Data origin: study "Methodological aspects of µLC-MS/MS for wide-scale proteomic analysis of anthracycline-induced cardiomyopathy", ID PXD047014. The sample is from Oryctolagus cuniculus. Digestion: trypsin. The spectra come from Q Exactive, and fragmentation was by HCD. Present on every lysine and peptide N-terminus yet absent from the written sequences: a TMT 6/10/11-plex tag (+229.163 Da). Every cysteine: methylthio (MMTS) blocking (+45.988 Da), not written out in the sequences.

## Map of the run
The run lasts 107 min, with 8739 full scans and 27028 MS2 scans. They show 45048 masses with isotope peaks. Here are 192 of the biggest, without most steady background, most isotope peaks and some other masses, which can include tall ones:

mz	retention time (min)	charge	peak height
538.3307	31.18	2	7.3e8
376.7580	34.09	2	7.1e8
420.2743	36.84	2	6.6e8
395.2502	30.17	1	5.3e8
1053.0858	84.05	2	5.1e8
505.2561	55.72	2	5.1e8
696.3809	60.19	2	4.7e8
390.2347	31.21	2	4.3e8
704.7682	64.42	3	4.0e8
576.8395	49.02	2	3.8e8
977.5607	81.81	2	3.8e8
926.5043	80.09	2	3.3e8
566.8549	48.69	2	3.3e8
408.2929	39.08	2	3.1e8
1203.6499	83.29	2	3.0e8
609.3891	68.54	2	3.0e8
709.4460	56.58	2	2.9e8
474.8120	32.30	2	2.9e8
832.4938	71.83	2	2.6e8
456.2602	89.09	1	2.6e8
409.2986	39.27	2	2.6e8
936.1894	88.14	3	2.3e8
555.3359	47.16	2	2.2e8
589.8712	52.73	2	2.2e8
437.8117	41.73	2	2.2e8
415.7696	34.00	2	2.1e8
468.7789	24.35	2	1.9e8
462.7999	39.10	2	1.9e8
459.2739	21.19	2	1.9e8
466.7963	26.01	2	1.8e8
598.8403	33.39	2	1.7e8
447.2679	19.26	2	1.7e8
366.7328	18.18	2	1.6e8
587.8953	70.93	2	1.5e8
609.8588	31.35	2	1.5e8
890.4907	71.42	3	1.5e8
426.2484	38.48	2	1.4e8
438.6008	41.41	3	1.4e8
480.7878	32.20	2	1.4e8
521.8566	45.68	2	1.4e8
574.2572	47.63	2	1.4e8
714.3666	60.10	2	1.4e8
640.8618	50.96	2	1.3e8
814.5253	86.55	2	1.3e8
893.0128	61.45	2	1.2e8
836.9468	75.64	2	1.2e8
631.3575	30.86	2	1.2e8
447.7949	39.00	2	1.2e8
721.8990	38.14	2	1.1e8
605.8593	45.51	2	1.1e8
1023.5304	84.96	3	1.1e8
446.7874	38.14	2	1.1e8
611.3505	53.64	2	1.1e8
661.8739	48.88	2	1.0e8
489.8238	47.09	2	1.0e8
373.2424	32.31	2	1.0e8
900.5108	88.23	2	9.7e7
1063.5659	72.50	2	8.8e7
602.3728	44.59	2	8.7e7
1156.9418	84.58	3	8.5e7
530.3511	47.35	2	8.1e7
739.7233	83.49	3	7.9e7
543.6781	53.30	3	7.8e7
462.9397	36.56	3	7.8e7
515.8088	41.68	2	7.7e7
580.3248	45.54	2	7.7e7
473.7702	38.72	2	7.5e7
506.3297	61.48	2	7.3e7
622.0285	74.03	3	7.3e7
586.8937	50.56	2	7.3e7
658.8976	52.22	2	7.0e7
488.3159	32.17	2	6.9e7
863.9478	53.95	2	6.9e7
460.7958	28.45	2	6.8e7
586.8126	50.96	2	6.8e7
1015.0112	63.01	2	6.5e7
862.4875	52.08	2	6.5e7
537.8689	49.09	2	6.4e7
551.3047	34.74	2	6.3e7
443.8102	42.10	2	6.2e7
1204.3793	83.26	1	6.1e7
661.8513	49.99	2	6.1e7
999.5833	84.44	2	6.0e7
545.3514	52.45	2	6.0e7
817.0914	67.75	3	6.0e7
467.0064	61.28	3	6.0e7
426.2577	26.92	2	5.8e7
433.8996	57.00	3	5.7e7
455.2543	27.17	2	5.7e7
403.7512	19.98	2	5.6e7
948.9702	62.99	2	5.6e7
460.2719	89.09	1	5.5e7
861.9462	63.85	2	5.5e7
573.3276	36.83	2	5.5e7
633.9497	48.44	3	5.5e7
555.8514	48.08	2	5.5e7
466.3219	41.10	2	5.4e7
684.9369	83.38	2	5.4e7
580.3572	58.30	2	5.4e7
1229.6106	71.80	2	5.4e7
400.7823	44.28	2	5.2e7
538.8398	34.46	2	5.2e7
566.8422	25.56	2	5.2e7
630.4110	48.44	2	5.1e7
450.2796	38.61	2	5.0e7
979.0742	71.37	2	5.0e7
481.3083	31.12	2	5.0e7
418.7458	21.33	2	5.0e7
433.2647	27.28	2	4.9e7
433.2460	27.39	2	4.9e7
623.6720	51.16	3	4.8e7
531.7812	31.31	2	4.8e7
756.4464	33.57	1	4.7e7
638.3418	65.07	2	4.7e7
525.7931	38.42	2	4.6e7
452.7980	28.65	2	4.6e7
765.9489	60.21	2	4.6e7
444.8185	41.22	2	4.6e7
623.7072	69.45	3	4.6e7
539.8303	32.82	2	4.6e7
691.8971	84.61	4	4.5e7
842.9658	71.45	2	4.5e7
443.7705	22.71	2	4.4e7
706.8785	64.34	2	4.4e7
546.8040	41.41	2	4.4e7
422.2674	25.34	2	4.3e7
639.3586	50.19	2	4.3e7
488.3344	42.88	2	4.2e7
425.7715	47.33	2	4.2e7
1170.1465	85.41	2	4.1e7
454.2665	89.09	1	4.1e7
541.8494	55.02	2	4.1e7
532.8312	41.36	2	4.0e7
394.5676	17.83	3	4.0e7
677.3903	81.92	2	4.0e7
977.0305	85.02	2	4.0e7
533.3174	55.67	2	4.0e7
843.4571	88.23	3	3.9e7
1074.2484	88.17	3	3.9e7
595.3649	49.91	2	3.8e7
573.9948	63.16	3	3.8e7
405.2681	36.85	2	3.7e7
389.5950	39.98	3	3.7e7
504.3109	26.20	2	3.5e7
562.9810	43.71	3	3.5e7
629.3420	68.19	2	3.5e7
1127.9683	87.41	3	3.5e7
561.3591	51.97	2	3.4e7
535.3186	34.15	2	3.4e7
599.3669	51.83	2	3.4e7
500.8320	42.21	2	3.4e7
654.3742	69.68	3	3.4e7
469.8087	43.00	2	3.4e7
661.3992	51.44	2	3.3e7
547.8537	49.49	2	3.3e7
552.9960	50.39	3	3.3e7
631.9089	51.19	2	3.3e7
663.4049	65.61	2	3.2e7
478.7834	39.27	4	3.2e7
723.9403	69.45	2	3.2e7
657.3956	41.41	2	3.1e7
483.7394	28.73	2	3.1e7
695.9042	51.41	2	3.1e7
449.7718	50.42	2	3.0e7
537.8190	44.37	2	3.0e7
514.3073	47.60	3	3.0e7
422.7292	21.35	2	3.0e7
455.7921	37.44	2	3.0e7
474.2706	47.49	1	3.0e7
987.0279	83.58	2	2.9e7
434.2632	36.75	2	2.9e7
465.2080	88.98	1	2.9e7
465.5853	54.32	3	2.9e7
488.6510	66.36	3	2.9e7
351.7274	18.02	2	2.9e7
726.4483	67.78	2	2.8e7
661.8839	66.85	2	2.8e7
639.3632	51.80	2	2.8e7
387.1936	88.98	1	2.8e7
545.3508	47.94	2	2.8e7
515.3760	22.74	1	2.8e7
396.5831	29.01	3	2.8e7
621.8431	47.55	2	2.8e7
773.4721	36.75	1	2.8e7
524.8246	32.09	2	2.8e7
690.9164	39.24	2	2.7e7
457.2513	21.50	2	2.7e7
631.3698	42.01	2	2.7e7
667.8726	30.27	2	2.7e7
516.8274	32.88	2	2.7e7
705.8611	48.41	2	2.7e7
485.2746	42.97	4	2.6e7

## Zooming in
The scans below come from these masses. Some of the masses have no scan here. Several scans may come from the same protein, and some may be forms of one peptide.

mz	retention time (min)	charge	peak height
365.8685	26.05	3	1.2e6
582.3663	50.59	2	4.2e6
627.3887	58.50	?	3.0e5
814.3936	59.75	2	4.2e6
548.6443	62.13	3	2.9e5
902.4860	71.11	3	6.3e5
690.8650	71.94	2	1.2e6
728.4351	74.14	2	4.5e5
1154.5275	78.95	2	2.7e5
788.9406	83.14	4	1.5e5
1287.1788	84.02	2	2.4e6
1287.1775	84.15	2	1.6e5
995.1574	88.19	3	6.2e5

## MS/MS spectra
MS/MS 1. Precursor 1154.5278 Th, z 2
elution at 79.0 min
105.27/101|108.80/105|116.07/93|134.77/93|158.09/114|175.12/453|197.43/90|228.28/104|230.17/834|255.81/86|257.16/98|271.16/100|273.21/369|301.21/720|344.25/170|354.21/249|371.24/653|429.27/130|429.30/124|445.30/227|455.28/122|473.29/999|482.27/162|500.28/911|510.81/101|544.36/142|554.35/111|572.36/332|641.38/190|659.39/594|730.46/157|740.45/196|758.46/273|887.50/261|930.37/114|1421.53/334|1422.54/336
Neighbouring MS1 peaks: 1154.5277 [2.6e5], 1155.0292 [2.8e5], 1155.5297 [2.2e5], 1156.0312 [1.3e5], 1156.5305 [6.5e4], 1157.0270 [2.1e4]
Fragment matches:
mz,ion
175.12,y1 +R
371.24,y3 +PV
500.28,y4 +E
1421.53,y12
301.21,b1 +A
473.29,b3 +AT
572.36,b4 +V
659.39,b5 +S
758.46,b6 +V
887.50,b7 +E
158.09,y1-NH3
257.16,y2-NH3
354.21,y3-NH3
482.27,y4-H2O
455.28,b3-H2O
554.35,b4-H2O
641.38,b5-H2O
740.45,b6-H2O
273.21,a1
344.25,a2
445.30,a3
544.36,a4
730.46,a6
230.17,intact tag
1422.54,y12 M+1
Match: AATVSVEPAGPCCWDEPVR
ID confidence: 0.99
Source protein: Acyl-CoA thioesterase 4 (LOC100344509, G1SQ49)

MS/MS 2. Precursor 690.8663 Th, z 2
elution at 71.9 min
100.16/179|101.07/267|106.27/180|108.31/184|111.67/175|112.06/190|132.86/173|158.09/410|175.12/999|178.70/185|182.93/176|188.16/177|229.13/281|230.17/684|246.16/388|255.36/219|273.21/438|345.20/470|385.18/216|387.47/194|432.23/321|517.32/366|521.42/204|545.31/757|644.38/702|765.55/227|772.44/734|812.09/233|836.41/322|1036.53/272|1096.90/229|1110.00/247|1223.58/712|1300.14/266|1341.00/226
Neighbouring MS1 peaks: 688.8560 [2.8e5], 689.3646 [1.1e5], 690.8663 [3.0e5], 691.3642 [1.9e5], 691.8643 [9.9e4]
Fragment matches:
mz,ion
175.12,y1 +R
246.16,y2 +A
836.41,y7
1036.53,y9 +SI
345.20,b1 +D
432.23,b2 +S
545.31,b3 +I
644.38,b4 +V
772.44,b5 +Q
158.09,y1-NH3
229.13,y2-NH3
517.32,a3
101.07,imm(Q)
230.17,intact tag
Match: DSIVQLCTAR
ID confidence: 0.99
Source protein: cAMP-dependent protein kinase type I-alpha regulatory subunit (PRKAR1A, G1TDN4)

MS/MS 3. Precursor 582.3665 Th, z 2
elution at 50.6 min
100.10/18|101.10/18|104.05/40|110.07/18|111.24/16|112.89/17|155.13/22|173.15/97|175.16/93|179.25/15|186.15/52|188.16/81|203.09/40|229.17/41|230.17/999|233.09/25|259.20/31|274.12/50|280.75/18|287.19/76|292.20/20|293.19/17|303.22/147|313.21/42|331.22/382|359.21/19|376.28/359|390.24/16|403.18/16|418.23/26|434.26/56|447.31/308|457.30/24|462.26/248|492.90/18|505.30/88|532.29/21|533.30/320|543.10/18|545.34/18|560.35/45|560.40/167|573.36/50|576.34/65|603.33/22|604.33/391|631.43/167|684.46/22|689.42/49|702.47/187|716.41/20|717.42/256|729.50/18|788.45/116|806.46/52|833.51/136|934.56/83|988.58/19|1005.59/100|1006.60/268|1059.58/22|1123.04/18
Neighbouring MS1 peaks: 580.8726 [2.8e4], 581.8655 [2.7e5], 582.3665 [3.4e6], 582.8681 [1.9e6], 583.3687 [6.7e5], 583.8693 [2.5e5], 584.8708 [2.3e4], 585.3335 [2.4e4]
Fragment matches:
mz,ion
376.28,y1 +K
447.31,y2 +A
560.40,y3 +L
631.43,y4 +A
702.47,y5 +A
833.51,y6 +M
331.22,b1 +T
462.26,b2 +M
533.30,b3 +A
604.33,b4 +A
717.42,b5 +L
788.45,b6 +A
303.22,a1
434.26,a2
505.30,a3
576.34,a4
689.42,a5
573.36,prec-H2O²⁺
203.09,internal MA
274.12,internal MAA
104.05,imm(M)
230.17,intact tag
Match: TMAALAK
ID confidence: 0.99
Source protein: cAMP-dependent protein kinase type I-alpha regulatory subunit (PRKAR1A, G1TDN4)

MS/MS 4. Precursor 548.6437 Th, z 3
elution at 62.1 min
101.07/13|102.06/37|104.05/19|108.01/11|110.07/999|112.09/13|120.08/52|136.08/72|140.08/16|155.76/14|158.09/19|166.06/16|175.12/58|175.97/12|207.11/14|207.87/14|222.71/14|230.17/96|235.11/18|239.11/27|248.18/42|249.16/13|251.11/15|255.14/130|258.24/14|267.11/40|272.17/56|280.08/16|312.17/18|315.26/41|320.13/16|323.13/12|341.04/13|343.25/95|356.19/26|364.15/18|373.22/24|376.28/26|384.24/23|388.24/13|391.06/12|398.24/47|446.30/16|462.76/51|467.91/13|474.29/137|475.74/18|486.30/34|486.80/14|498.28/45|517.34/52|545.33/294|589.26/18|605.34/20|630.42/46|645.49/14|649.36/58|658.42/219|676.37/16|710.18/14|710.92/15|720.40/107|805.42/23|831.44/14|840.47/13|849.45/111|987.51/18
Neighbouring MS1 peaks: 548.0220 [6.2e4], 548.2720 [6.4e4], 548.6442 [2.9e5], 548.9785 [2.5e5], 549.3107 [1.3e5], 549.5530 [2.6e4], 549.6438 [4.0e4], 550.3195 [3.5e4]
Fragment matches:
mz,ion
175.12,y1 +R
272.17,y2 +P
373.22,y3 +T
486.30,y4 +I
649.36,y5 +Y
720.40,y6 +A
849.45,y7 +E
343.25,b1 +L
474.29,b2 +M
545.33,b3 +A
658.42,b4 +L
398.24,b5²⁺ +H
462.76,b6²⁺ +E
498.28,b7²⁺ +A
158.09,y1-NH3
255.14,y2-NH3
356.19,y3-NH3
831.44,y7-H2O
315.26,a1
446.30,a2
517.34,a3
630.42,a4
207.11,internal AY-CO
235.11,internal AY
239.11,internal HE-CO
267.11,internal HE
364.15,internal EAY
102.06,imm(E)
104.05,imm(M)
110.07,imm(H)
112.09,imm(R-NH3)
136.08,imm(Y)
230.17,intact tag
Match: LMALHEAYITPR
ID confidence: 0.99
Source protein: Striated muscle-specific serine/threonine-protein kinase (SPEG, B7NZH2)

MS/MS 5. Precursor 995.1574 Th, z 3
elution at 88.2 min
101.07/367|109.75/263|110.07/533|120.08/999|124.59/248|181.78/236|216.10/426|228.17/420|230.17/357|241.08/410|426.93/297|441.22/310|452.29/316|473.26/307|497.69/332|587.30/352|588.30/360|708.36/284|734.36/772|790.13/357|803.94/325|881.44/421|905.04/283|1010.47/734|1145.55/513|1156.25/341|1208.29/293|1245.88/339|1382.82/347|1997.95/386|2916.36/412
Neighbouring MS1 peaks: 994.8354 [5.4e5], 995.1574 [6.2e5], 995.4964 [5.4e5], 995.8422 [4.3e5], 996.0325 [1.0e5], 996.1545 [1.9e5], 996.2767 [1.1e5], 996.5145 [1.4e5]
Fragment matches:
mz,ion
1145.55,y9
473.26,b2 +DQ
587.30,b3 +N
734.36,b4 +F
881.44,b5 +F
1010.47,b6 +E
101.07,imm(Q)
110.07,imm(H)
120.08,imm(F)
230.17,intact tag
Match: DQNFFESQ(deam)ESVIALCTHLQQLTR
ID confidence: 0.50
Also possible: DQNFFESQESVIALCTHLQQLTR picked at isotope +1, probability 0.35; something else, probability 0.15
A deamidated peptide is hard to tell from a heavier isotope of the unmodified one.
Source protein: Sugar phosphate phosphatase (ARMT1, G1SHQ9)

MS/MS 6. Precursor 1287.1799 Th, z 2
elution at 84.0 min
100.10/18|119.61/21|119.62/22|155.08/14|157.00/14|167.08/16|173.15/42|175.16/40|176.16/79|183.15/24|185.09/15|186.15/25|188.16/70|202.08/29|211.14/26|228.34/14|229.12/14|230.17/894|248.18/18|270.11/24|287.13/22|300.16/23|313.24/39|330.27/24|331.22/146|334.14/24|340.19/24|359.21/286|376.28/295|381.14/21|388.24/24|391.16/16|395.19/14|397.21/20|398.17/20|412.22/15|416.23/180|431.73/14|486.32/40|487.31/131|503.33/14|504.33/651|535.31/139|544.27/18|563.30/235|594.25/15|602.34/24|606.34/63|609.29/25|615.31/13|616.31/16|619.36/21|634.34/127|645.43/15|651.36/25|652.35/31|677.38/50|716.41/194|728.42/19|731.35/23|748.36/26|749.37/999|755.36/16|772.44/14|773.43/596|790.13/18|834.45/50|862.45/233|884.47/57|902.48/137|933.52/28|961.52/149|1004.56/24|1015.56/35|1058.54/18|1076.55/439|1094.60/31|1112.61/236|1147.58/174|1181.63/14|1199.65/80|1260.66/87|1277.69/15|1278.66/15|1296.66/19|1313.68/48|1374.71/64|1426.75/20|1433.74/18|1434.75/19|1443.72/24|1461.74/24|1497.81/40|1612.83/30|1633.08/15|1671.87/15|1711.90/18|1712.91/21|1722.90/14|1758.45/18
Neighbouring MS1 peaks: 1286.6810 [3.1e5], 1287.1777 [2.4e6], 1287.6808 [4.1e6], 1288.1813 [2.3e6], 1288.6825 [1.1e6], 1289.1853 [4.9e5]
Fragment matches:
mz,ion
376.28,y1 +K
504.33,y2 +Q
619.36,y3 +D
716.41,y4 +P
773.43,y5 +G
902.48,y6 +E
1015.56,y7 +L
1112.61,y8 +P
1199.65,y9 +S
1313.68,y10 +N
1497.81,y12 +AL
1612.83,y13 +D
1711.90,y14 +V
359.21,b1 +E
416.23,b2 +G
563.30,b3 +F
634.34,b4 +A
749.37,b5 +D
862.45,b6 +I
961.52,b7 +V
1076.55,b8 +D
1147.58,b9 +A
1260.66,b10 +L
1374.71,b11 +N
1461.74,b12 +S
1671.87,b14 +PL
486.32,y2-H2O
487.31,y2-NH3
602.34,y3-NH3
884.47,y6-H2O
1094.60,y8-H2O
1181.63,y9-H2O
1296.66,y10-NH3
731.35,b5-H2O
1058.54,b8-H2O
1443.72,b12-H2O
331.22,a1
388.24,a2
535.31,a3
606.34,a4
834.45,a6
933.52,a7
1433.74,a12
1278.66,prec-NH3²⁺
155.08,internal GP
167.08,internal SP-H2O
183.15,internal PL-CO
185.09,internal SP
202.08,internal NS
211.14,internal PL
229.12,internal DI
270.11,internal GPD
300.16,internal ADI
334.14,internal FAD
340.19,internal PLE
391.16,internal GFAD
397.21,internal PLEG
398.17,internal GPDQ
412.22,internal LNSP
609.29,internal PLEGPD
230.17,intact tag
1434.75,a12 M+1
1712.91,y14 M+1
Match: EGFADIVDALNSPLEGPDQK
ID confidence: 0.99
Source protein: Acyl-CoA thioesterase 4 (LOC100344509, G1SQ49)

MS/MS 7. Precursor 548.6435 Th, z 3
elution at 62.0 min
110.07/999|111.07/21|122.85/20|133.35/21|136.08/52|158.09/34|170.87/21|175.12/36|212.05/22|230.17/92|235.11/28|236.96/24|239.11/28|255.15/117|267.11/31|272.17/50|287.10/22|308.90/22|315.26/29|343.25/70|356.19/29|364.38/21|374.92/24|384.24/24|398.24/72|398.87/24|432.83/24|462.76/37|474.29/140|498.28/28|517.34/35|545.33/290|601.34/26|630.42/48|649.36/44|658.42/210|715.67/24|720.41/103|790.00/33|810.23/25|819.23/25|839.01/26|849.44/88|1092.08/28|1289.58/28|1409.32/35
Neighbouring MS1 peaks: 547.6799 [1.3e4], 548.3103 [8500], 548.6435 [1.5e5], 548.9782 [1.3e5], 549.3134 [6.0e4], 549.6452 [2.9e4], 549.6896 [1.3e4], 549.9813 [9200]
Same precursor as scan 4 and at about the same time. Shared peaks include that scan's b5²⁺, b6²⁺, b7²⁺, y1, y2, y5, y6 and y7.
Fragment matches:
mz,ion
175.12,y1 +R
272.17,y2 +P
649.36,y5 +YIT
720.41,y6 +A
849.44,y7 +E
343.25,b1 +L
474.29,b2 +M
545.33,b3 +A
658.42,b4 +L
398.24,b5²⁺ +H
462.76,b6²⁺ +E
498.28,b7²⁺ +A
158.09,y1-NH3
255.15,y2-NH3
356.19,y3-NH3
315.26,a1
517.34,a3
630.42,a4
235.11,internal AY
239.11,internal HE-CO
267.11,internal HE
110.07,imm(H)
136.08,imm(Y)
230.17,intact tag
Match: LMALHEAYITPR
ID confidence: 0.99
Source protein: Striated muscle-specific serine/threonine-protein kinase (SPEG, B7NZH2)

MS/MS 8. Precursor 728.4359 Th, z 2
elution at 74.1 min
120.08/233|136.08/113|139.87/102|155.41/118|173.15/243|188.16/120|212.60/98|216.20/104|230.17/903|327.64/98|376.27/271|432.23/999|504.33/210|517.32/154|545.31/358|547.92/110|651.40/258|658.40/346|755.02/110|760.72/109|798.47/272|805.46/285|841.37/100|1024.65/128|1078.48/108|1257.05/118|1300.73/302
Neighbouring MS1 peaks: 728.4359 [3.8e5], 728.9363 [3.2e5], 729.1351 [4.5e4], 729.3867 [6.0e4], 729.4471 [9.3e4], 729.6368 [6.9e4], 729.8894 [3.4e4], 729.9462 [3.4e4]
Fragment matches:
mz,ion
376.27,y1 +K
504.33,y2 +Q
651.40,y3 +F
798.47,y4 +F
432.23,b2 +SD
545.31,b3 +I
658.40,b4 +I
805.46,b5 +F
517.32,a3
120.08,imm(F)
230.17,intact tag
Match: SDIIFFQK
ID confidence: 0.99
Source protein: Interleukin-18 (G1SNI9)

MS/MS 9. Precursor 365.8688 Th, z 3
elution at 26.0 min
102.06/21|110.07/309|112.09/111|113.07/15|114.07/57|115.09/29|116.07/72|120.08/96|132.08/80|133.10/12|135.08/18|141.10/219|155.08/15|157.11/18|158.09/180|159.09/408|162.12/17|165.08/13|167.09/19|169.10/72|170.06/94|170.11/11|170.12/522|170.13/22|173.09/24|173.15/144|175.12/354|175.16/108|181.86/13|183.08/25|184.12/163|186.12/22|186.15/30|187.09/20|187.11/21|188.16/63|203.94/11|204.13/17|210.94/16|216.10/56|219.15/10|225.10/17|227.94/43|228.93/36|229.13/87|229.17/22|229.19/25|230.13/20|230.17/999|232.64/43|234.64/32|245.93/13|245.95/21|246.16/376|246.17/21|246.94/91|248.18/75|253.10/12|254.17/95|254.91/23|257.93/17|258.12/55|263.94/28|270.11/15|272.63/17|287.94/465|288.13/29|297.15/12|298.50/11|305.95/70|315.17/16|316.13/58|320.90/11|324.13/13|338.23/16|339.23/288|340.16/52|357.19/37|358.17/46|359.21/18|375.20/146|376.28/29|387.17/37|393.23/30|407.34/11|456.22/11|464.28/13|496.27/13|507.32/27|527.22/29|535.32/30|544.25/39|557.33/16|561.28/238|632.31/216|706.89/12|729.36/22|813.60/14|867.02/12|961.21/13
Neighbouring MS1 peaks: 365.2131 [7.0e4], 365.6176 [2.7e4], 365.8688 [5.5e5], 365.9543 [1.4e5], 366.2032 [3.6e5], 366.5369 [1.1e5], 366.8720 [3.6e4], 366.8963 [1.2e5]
Fragment matches:
mz,ion
175.12,y1 +R
246.16,y2 +A
375.20,y3 +E
561.28,y4 +W
632.31,y5 +A
729.36,y6 +P
184.12,b1²⁺ +H
464.28,b2 +P
232.64,b2²⁺
535.32,b3 +A
157.11,y1-H2O
158.09,y1-NH3
229.13,y2-NH3
357.19,y3-H2O
358.17,y3-NH3
544.25,y4-NH3
272.63,y4-NH3²⁺
339.23,a1
507.32,a3
387.17,internal AWE
102.06,imm(E)
110.07,imm(H)
112.09,imm(R-NH3)
159.09,imm(W)
230.17,intact tag
Match: HPAWEAR
ID confidence: 0.99
Source protein: Striated muscle-specific serine/threonine-protein kinase (SPEG, B7NZH2)

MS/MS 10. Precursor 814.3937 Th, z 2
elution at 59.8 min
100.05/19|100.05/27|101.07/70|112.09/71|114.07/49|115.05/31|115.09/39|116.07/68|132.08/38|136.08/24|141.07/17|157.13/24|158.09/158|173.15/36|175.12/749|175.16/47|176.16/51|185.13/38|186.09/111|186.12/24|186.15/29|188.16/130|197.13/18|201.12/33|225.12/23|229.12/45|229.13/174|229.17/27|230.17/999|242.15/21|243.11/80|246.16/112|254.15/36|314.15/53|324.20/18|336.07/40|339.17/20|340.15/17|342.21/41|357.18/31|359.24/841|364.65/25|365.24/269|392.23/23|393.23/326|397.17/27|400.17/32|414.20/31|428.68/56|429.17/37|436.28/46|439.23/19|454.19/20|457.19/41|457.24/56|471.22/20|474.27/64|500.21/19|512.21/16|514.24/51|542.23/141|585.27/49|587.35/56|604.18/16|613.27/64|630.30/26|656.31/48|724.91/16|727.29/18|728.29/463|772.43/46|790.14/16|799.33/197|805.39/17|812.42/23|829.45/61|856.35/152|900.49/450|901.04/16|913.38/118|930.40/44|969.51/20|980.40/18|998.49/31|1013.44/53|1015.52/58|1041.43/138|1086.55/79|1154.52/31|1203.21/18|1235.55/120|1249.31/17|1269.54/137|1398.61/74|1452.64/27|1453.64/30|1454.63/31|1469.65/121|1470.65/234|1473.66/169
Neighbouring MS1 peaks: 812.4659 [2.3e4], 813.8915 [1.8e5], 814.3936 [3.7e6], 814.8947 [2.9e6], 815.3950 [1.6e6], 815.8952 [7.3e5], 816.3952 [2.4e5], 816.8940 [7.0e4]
Fragment matches:
mz,ion
175.12,y1 +R
246.16,y2 +A
359.24,y3 +L
474.27,y4 +D
587.35,y5 +L
772.43,y7 +GQ
829.45,y8 +G
900.49,y9 +A
1015.52,y10 +D
1086.55,y11 +A
1235.55,y12 +C
393.23,b1 +Y
542.23,b2 +C
613.27,b3 +A
728.29,b4 +D
799.33,b5 +A
856.35,b6 +G
913.38,b7 +G
1041.43,b8 +Q
1154.52,b9 +L
1269.54,b10 +D
158.09,y1-NH3
229.13,y2-NH3
342.21,y3-NH3
457.24,y4-NH3
812.42,y8-NH3
998.49,y10-NH3
365.24,a1
514.24,a2
585.27,a3
1013.44,a8
805.39,prec-H2O²⁺
115.05,internal GG
157.13,internal LA-CO
185.13,internal LA
186.09,internal GQ
201.12,internal LD-CO
229.12,internal LD
242.15,internal QL
243.11,internal GGQ
314.15,internal AGGQ
336.07,internal CAD
357.18,internal QLD
414.20,internal GQLD
101.07,imm(Q)
112.09,imm(R-NH3)
136.08,imm(Y)
230.17,intact tag
Match: YCADAGGQLDLAR
ID confidence: 0.99
Source protein: Acyl-CoA thioesterase 4 (LOC100344509, G1SQ49)

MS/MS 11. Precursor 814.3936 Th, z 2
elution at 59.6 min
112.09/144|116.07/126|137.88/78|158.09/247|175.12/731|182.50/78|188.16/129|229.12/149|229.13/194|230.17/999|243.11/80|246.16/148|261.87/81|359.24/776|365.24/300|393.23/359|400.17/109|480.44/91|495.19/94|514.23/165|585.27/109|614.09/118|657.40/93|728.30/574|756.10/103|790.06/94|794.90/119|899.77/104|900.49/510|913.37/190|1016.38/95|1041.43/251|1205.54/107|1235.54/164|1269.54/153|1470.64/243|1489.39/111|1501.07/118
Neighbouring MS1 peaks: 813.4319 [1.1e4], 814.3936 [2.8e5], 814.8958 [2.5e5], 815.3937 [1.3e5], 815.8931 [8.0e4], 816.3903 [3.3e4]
Same precursor as scan 10 and at about the same time. The peaks in common include scan 10's b7, b8, b10, y1, y2, y3, y9 and y12.
Fragment matches:
mz,ion
175.12,y1 +R
246.16,y2 +A
359.24,y3 +L
900.49,y9
1235.54,y12 +CAD
393.23,b1 +Y
728.30,b4 +CAD
913.37,b7 +AGG
1041.43,b8 +Q
1269.54,b10 +LD
158.09,y1-NH3
229.13,y2-NH3
365.24,a1
514.23,a2
585.27,a3
229.12,internal LD
243.11,internal GGQ
112.09,imm(R-NH3)
230.17,intact tag
Match: YCADAGGQLDLAR
ID confidence: 0.99
Source protein: Acyl-CoA thioesterase 4 (LOC100344509, G1SQ49)

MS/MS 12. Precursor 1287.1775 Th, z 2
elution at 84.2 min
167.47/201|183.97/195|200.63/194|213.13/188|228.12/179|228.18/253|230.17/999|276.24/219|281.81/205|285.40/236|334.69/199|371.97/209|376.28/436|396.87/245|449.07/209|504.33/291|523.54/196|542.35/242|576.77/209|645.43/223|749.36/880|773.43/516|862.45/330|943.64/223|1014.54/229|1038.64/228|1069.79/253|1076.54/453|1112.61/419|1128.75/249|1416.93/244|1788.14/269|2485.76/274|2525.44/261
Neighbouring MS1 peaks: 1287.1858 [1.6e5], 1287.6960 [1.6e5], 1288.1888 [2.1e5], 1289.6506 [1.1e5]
Same precursor as scan 6 and at about the same time. The peaks in common include that scan's b5, b6, b8, y1, y2, y5 and y8.
Fragment matches:
mz,ion
376.28,y1 +K
504.33,y2 +Q
773.43,y5 +GPD
1112.61,y8 +PLE
749.36,b5
862.45,b6 +I
1076.54,b8 +VD
230.17,intact tag
Match: EGFADIVDALNSPLEGPDQK
ID confidence: 0.90
Source protein: Acyl-CoA thioesterase 4 (LOC100344509, G1SQ49)

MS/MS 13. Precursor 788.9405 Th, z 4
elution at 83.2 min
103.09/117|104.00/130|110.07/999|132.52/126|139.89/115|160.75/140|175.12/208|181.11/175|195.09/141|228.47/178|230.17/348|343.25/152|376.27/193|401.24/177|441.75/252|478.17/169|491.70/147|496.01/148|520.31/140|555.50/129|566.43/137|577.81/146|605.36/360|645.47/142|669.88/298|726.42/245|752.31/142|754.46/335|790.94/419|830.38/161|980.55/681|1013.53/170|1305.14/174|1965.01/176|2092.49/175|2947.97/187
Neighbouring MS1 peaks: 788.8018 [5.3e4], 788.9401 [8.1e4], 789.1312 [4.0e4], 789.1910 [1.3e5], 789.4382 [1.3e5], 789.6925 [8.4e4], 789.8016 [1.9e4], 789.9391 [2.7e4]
Fragment matches:
mz,ion
175.12,y1 +R
754.46,y7
980.55,y9 +PE
520.31,b7²⁺
605.36,b9²⁺ +AV
669.88,b10²⁺ +E
726.42,b11²⁺ +L
790.94,b12²⁺ +E
1013.53,y19-NH3²⁺
195.09,internal GH
110.07,imm(H)
230.17,intact tag
Match: RDVQTPLAVELEVLDGHAPEPGQLLAR
ID confidence: 0.90
Source protein: Acyl-CoA thioesterase 4 (LOC100344509, G1SQ49)

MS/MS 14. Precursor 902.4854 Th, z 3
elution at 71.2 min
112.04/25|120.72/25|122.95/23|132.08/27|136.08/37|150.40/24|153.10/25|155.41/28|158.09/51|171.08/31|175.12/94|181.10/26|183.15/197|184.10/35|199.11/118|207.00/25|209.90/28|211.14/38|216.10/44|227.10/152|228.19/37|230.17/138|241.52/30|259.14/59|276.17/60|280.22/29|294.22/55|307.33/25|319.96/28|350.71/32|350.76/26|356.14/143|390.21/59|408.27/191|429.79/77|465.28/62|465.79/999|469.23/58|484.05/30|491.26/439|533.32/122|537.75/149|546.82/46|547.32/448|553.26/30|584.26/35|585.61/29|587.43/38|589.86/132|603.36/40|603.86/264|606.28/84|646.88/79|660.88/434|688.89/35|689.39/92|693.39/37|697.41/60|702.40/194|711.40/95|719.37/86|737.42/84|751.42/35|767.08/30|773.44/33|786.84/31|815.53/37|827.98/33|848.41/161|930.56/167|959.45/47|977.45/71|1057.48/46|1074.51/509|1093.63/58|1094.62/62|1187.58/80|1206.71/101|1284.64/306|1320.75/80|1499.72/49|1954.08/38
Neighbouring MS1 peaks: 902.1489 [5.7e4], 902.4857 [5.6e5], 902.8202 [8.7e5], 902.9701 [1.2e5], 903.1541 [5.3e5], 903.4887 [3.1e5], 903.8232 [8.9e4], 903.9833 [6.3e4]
Fragment matches:
mz,ion
175.12,y1 +R
276.17,y2 +T
390.21,y3 +N
491.26,y4 +T
606.28,y5 +D
719.37,y6 +I
848.41,y7 +E
977.45,y8 +E
1074.51,y9 +P
537.75,y9²⁺
1187.58,y10 +L
1284.64,y11 +P
1499.72,y13 +NT
587.43,b1 +K
294.22,b1²⁺
350.76,b2²⁺ +L
815.53,b3 +D
408.27,b3²⁺
930.56,b4 +D
465.79,b4²⁺
1093.63,b5 +Y
547.32,b5²⁺
1206.71,b6 +L
603.86,b6²⁺
1320.75,b7 +N
660.88,b7²⁺
711.40,b8²⁺ +T
158.09,y1-NH3
259.14,y2-NH3
1057.48,y9-NH3
702.40,b8-H2O²⁺
751.42,b9-NH3²⁺
181.10,internal TP-H2O
183.15,internal PL-CO
199.11,internal TP
211.14,internal PL
216.10,internal NT
227.10,internal PE
356.14,internal PEE
469.23,internal LPEE
584.26,internal PEEID
136.08,imm(Y)
230.17,intact tag
1094.62,b5 M+1
Match: KLDDYLNTPLPEEIDTNTR
ID confidence: 0.99
Source protein: Chloride intracellular channel protein (CLIC5, A0A5F9CVH3)

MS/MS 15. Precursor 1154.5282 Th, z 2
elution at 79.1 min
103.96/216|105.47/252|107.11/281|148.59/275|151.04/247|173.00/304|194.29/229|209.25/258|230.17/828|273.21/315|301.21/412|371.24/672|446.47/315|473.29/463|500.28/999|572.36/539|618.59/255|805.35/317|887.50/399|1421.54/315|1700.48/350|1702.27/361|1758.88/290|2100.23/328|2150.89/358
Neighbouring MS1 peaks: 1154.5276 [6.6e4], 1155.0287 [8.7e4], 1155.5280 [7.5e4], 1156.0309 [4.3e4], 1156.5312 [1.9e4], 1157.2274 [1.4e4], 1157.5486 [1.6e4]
The same precursor as scan 1 and at about the same time. Recurring here: scan 1's b1, b3, b4, b7, y3, y4 and y12.
Fragment matches:
mz,ion
371.24,y3 +PVR
500.28,y4 +E
1421.54,y12
301.21,b1 +A
473.29,b3 +AT
572.36,b4 +V
887.50,b7 +SVE
273.21,a1
230.17,intact tag
Match: AATVSVEPAGPCCWDEPVR
ID confidence: 0.90
Source protein: Acyl-CoA thioesterase 4 (LOC100344509, G1SQ49)

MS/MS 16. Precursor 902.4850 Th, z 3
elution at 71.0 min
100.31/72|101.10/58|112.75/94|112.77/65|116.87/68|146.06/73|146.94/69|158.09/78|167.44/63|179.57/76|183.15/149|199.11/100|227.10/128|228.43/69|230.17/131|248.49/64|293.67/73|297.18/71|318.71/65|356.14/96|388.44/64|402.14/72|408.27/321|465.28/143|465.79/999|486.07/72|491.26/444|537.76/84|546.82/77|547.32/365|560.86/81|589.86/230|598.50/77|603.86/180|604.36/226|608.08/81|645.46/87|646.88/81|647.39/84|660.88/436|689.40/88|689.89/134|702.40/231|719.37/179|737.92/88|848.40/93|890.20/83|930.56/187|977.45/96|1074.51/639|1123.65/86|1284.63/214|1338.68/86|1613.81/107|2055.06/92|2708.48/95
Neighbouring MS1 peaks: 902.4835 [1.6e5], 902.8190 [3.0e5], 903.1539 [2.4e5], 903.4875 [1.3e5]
The same precursor as scan 14 and at about the same time. Recurring here: that scan's b7²⁺, y4, y6, y7, y8, y9, y9²⁺ and y11.
Fragment matches:
mz,ion
491.26,y4
719.37,y6 +ID
848.40,y7 +E
977.45,y8 +E
1074.51,y9 +P
537.76,y9²⁺
1284.63,y11 +PL
408.27,b3²⁺ +KLD
930.56,b4 +D
465.79,b4²⁺
547.32,b5²⁺ +Y
603.86,b6²⁺ +L
660.88,b7²⁺ +N
158.09,y1-NH3
702.40,b8-H2O²⁺
199.11,internal TP
227.10,internal PE
356.14,internal PEE
230.17,intact tag
604.36,b6²⁺ M+1
Match: KLDDYLNTPLPEEIDTNTR
ID confidence: 0.99
Source protein: Chloride intracellular channel protein (CLIC5, A0A5F9CVH3)

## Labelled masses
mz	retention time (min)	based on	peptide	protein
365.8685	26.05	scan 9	HPAWEAR	SPEG
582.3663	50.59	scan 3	TMAALAK	PRKAR1A
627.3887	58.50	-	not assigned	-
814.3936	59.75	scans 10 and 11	YCADAGGQLDLAR	Acyl-CoA thioesterase 4 (G1SQ49)
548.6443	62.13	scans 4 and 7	LMALHEAYITPR	SPEG
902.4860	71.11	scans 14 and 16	KLDDYLNTPLPEEIDTNTR	CLIC5
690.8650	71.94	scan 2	DSIVQLCTAR	PRKAR1A
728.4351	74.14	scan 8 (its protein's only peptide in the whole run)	SDIIFFQK	Interleukin-18 (G1SNI9) (rests on one peptide)
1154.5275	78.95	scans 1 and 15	AATVSVEPAGPCCWDEPVR	Acyl-CoA thioesterase 4 (G1SQ49)
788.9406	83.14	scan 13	RDVQTPLAVELEVLDGHAPEPGQLLAR	Acyl-CoA thioesterase 4 (G1SQ49)
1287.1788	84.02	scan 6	EGFADIVDALNSPLEGPDQK	Acyl-CoA thioesterase 4 (G1SQ49)
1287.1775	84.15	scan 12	EGFADIVDALNSPLEGPDQK	Acyl-CoA thioesterase 4 (G1SQ49)
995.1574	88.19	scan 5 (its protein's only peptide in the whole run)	DQNFFESQ(deam)ESVIALCTHLQQLTR (uncertain)	ARMT1 (rests on one peptide)

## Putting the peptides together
- Scans 1, 6, 10, 11, 12, 13 and 15: 4 peptides of Acyl-CoA thioesterase 4 (LOC100344509, G1SQ49). These scans cover residues 27-45, 77-89, 121-147 and 312-331 of its 446 residues.
- Scans 2 and 3: 2 peptides of cAMP-dependent protein kinase type I-alpha regulatory subunit (PRKAR1A, G1TDN4). These scans cover residues 33-42 and 124-130 of its 381 residues.
- Scans 4, 7 and 9: 2 peptides of Striated muscle-specific serine/threonine-protein kinase (SPEG, B7NZH2). These scans cover residues 2421-2427 and 3012-3023 of its 3257 residues.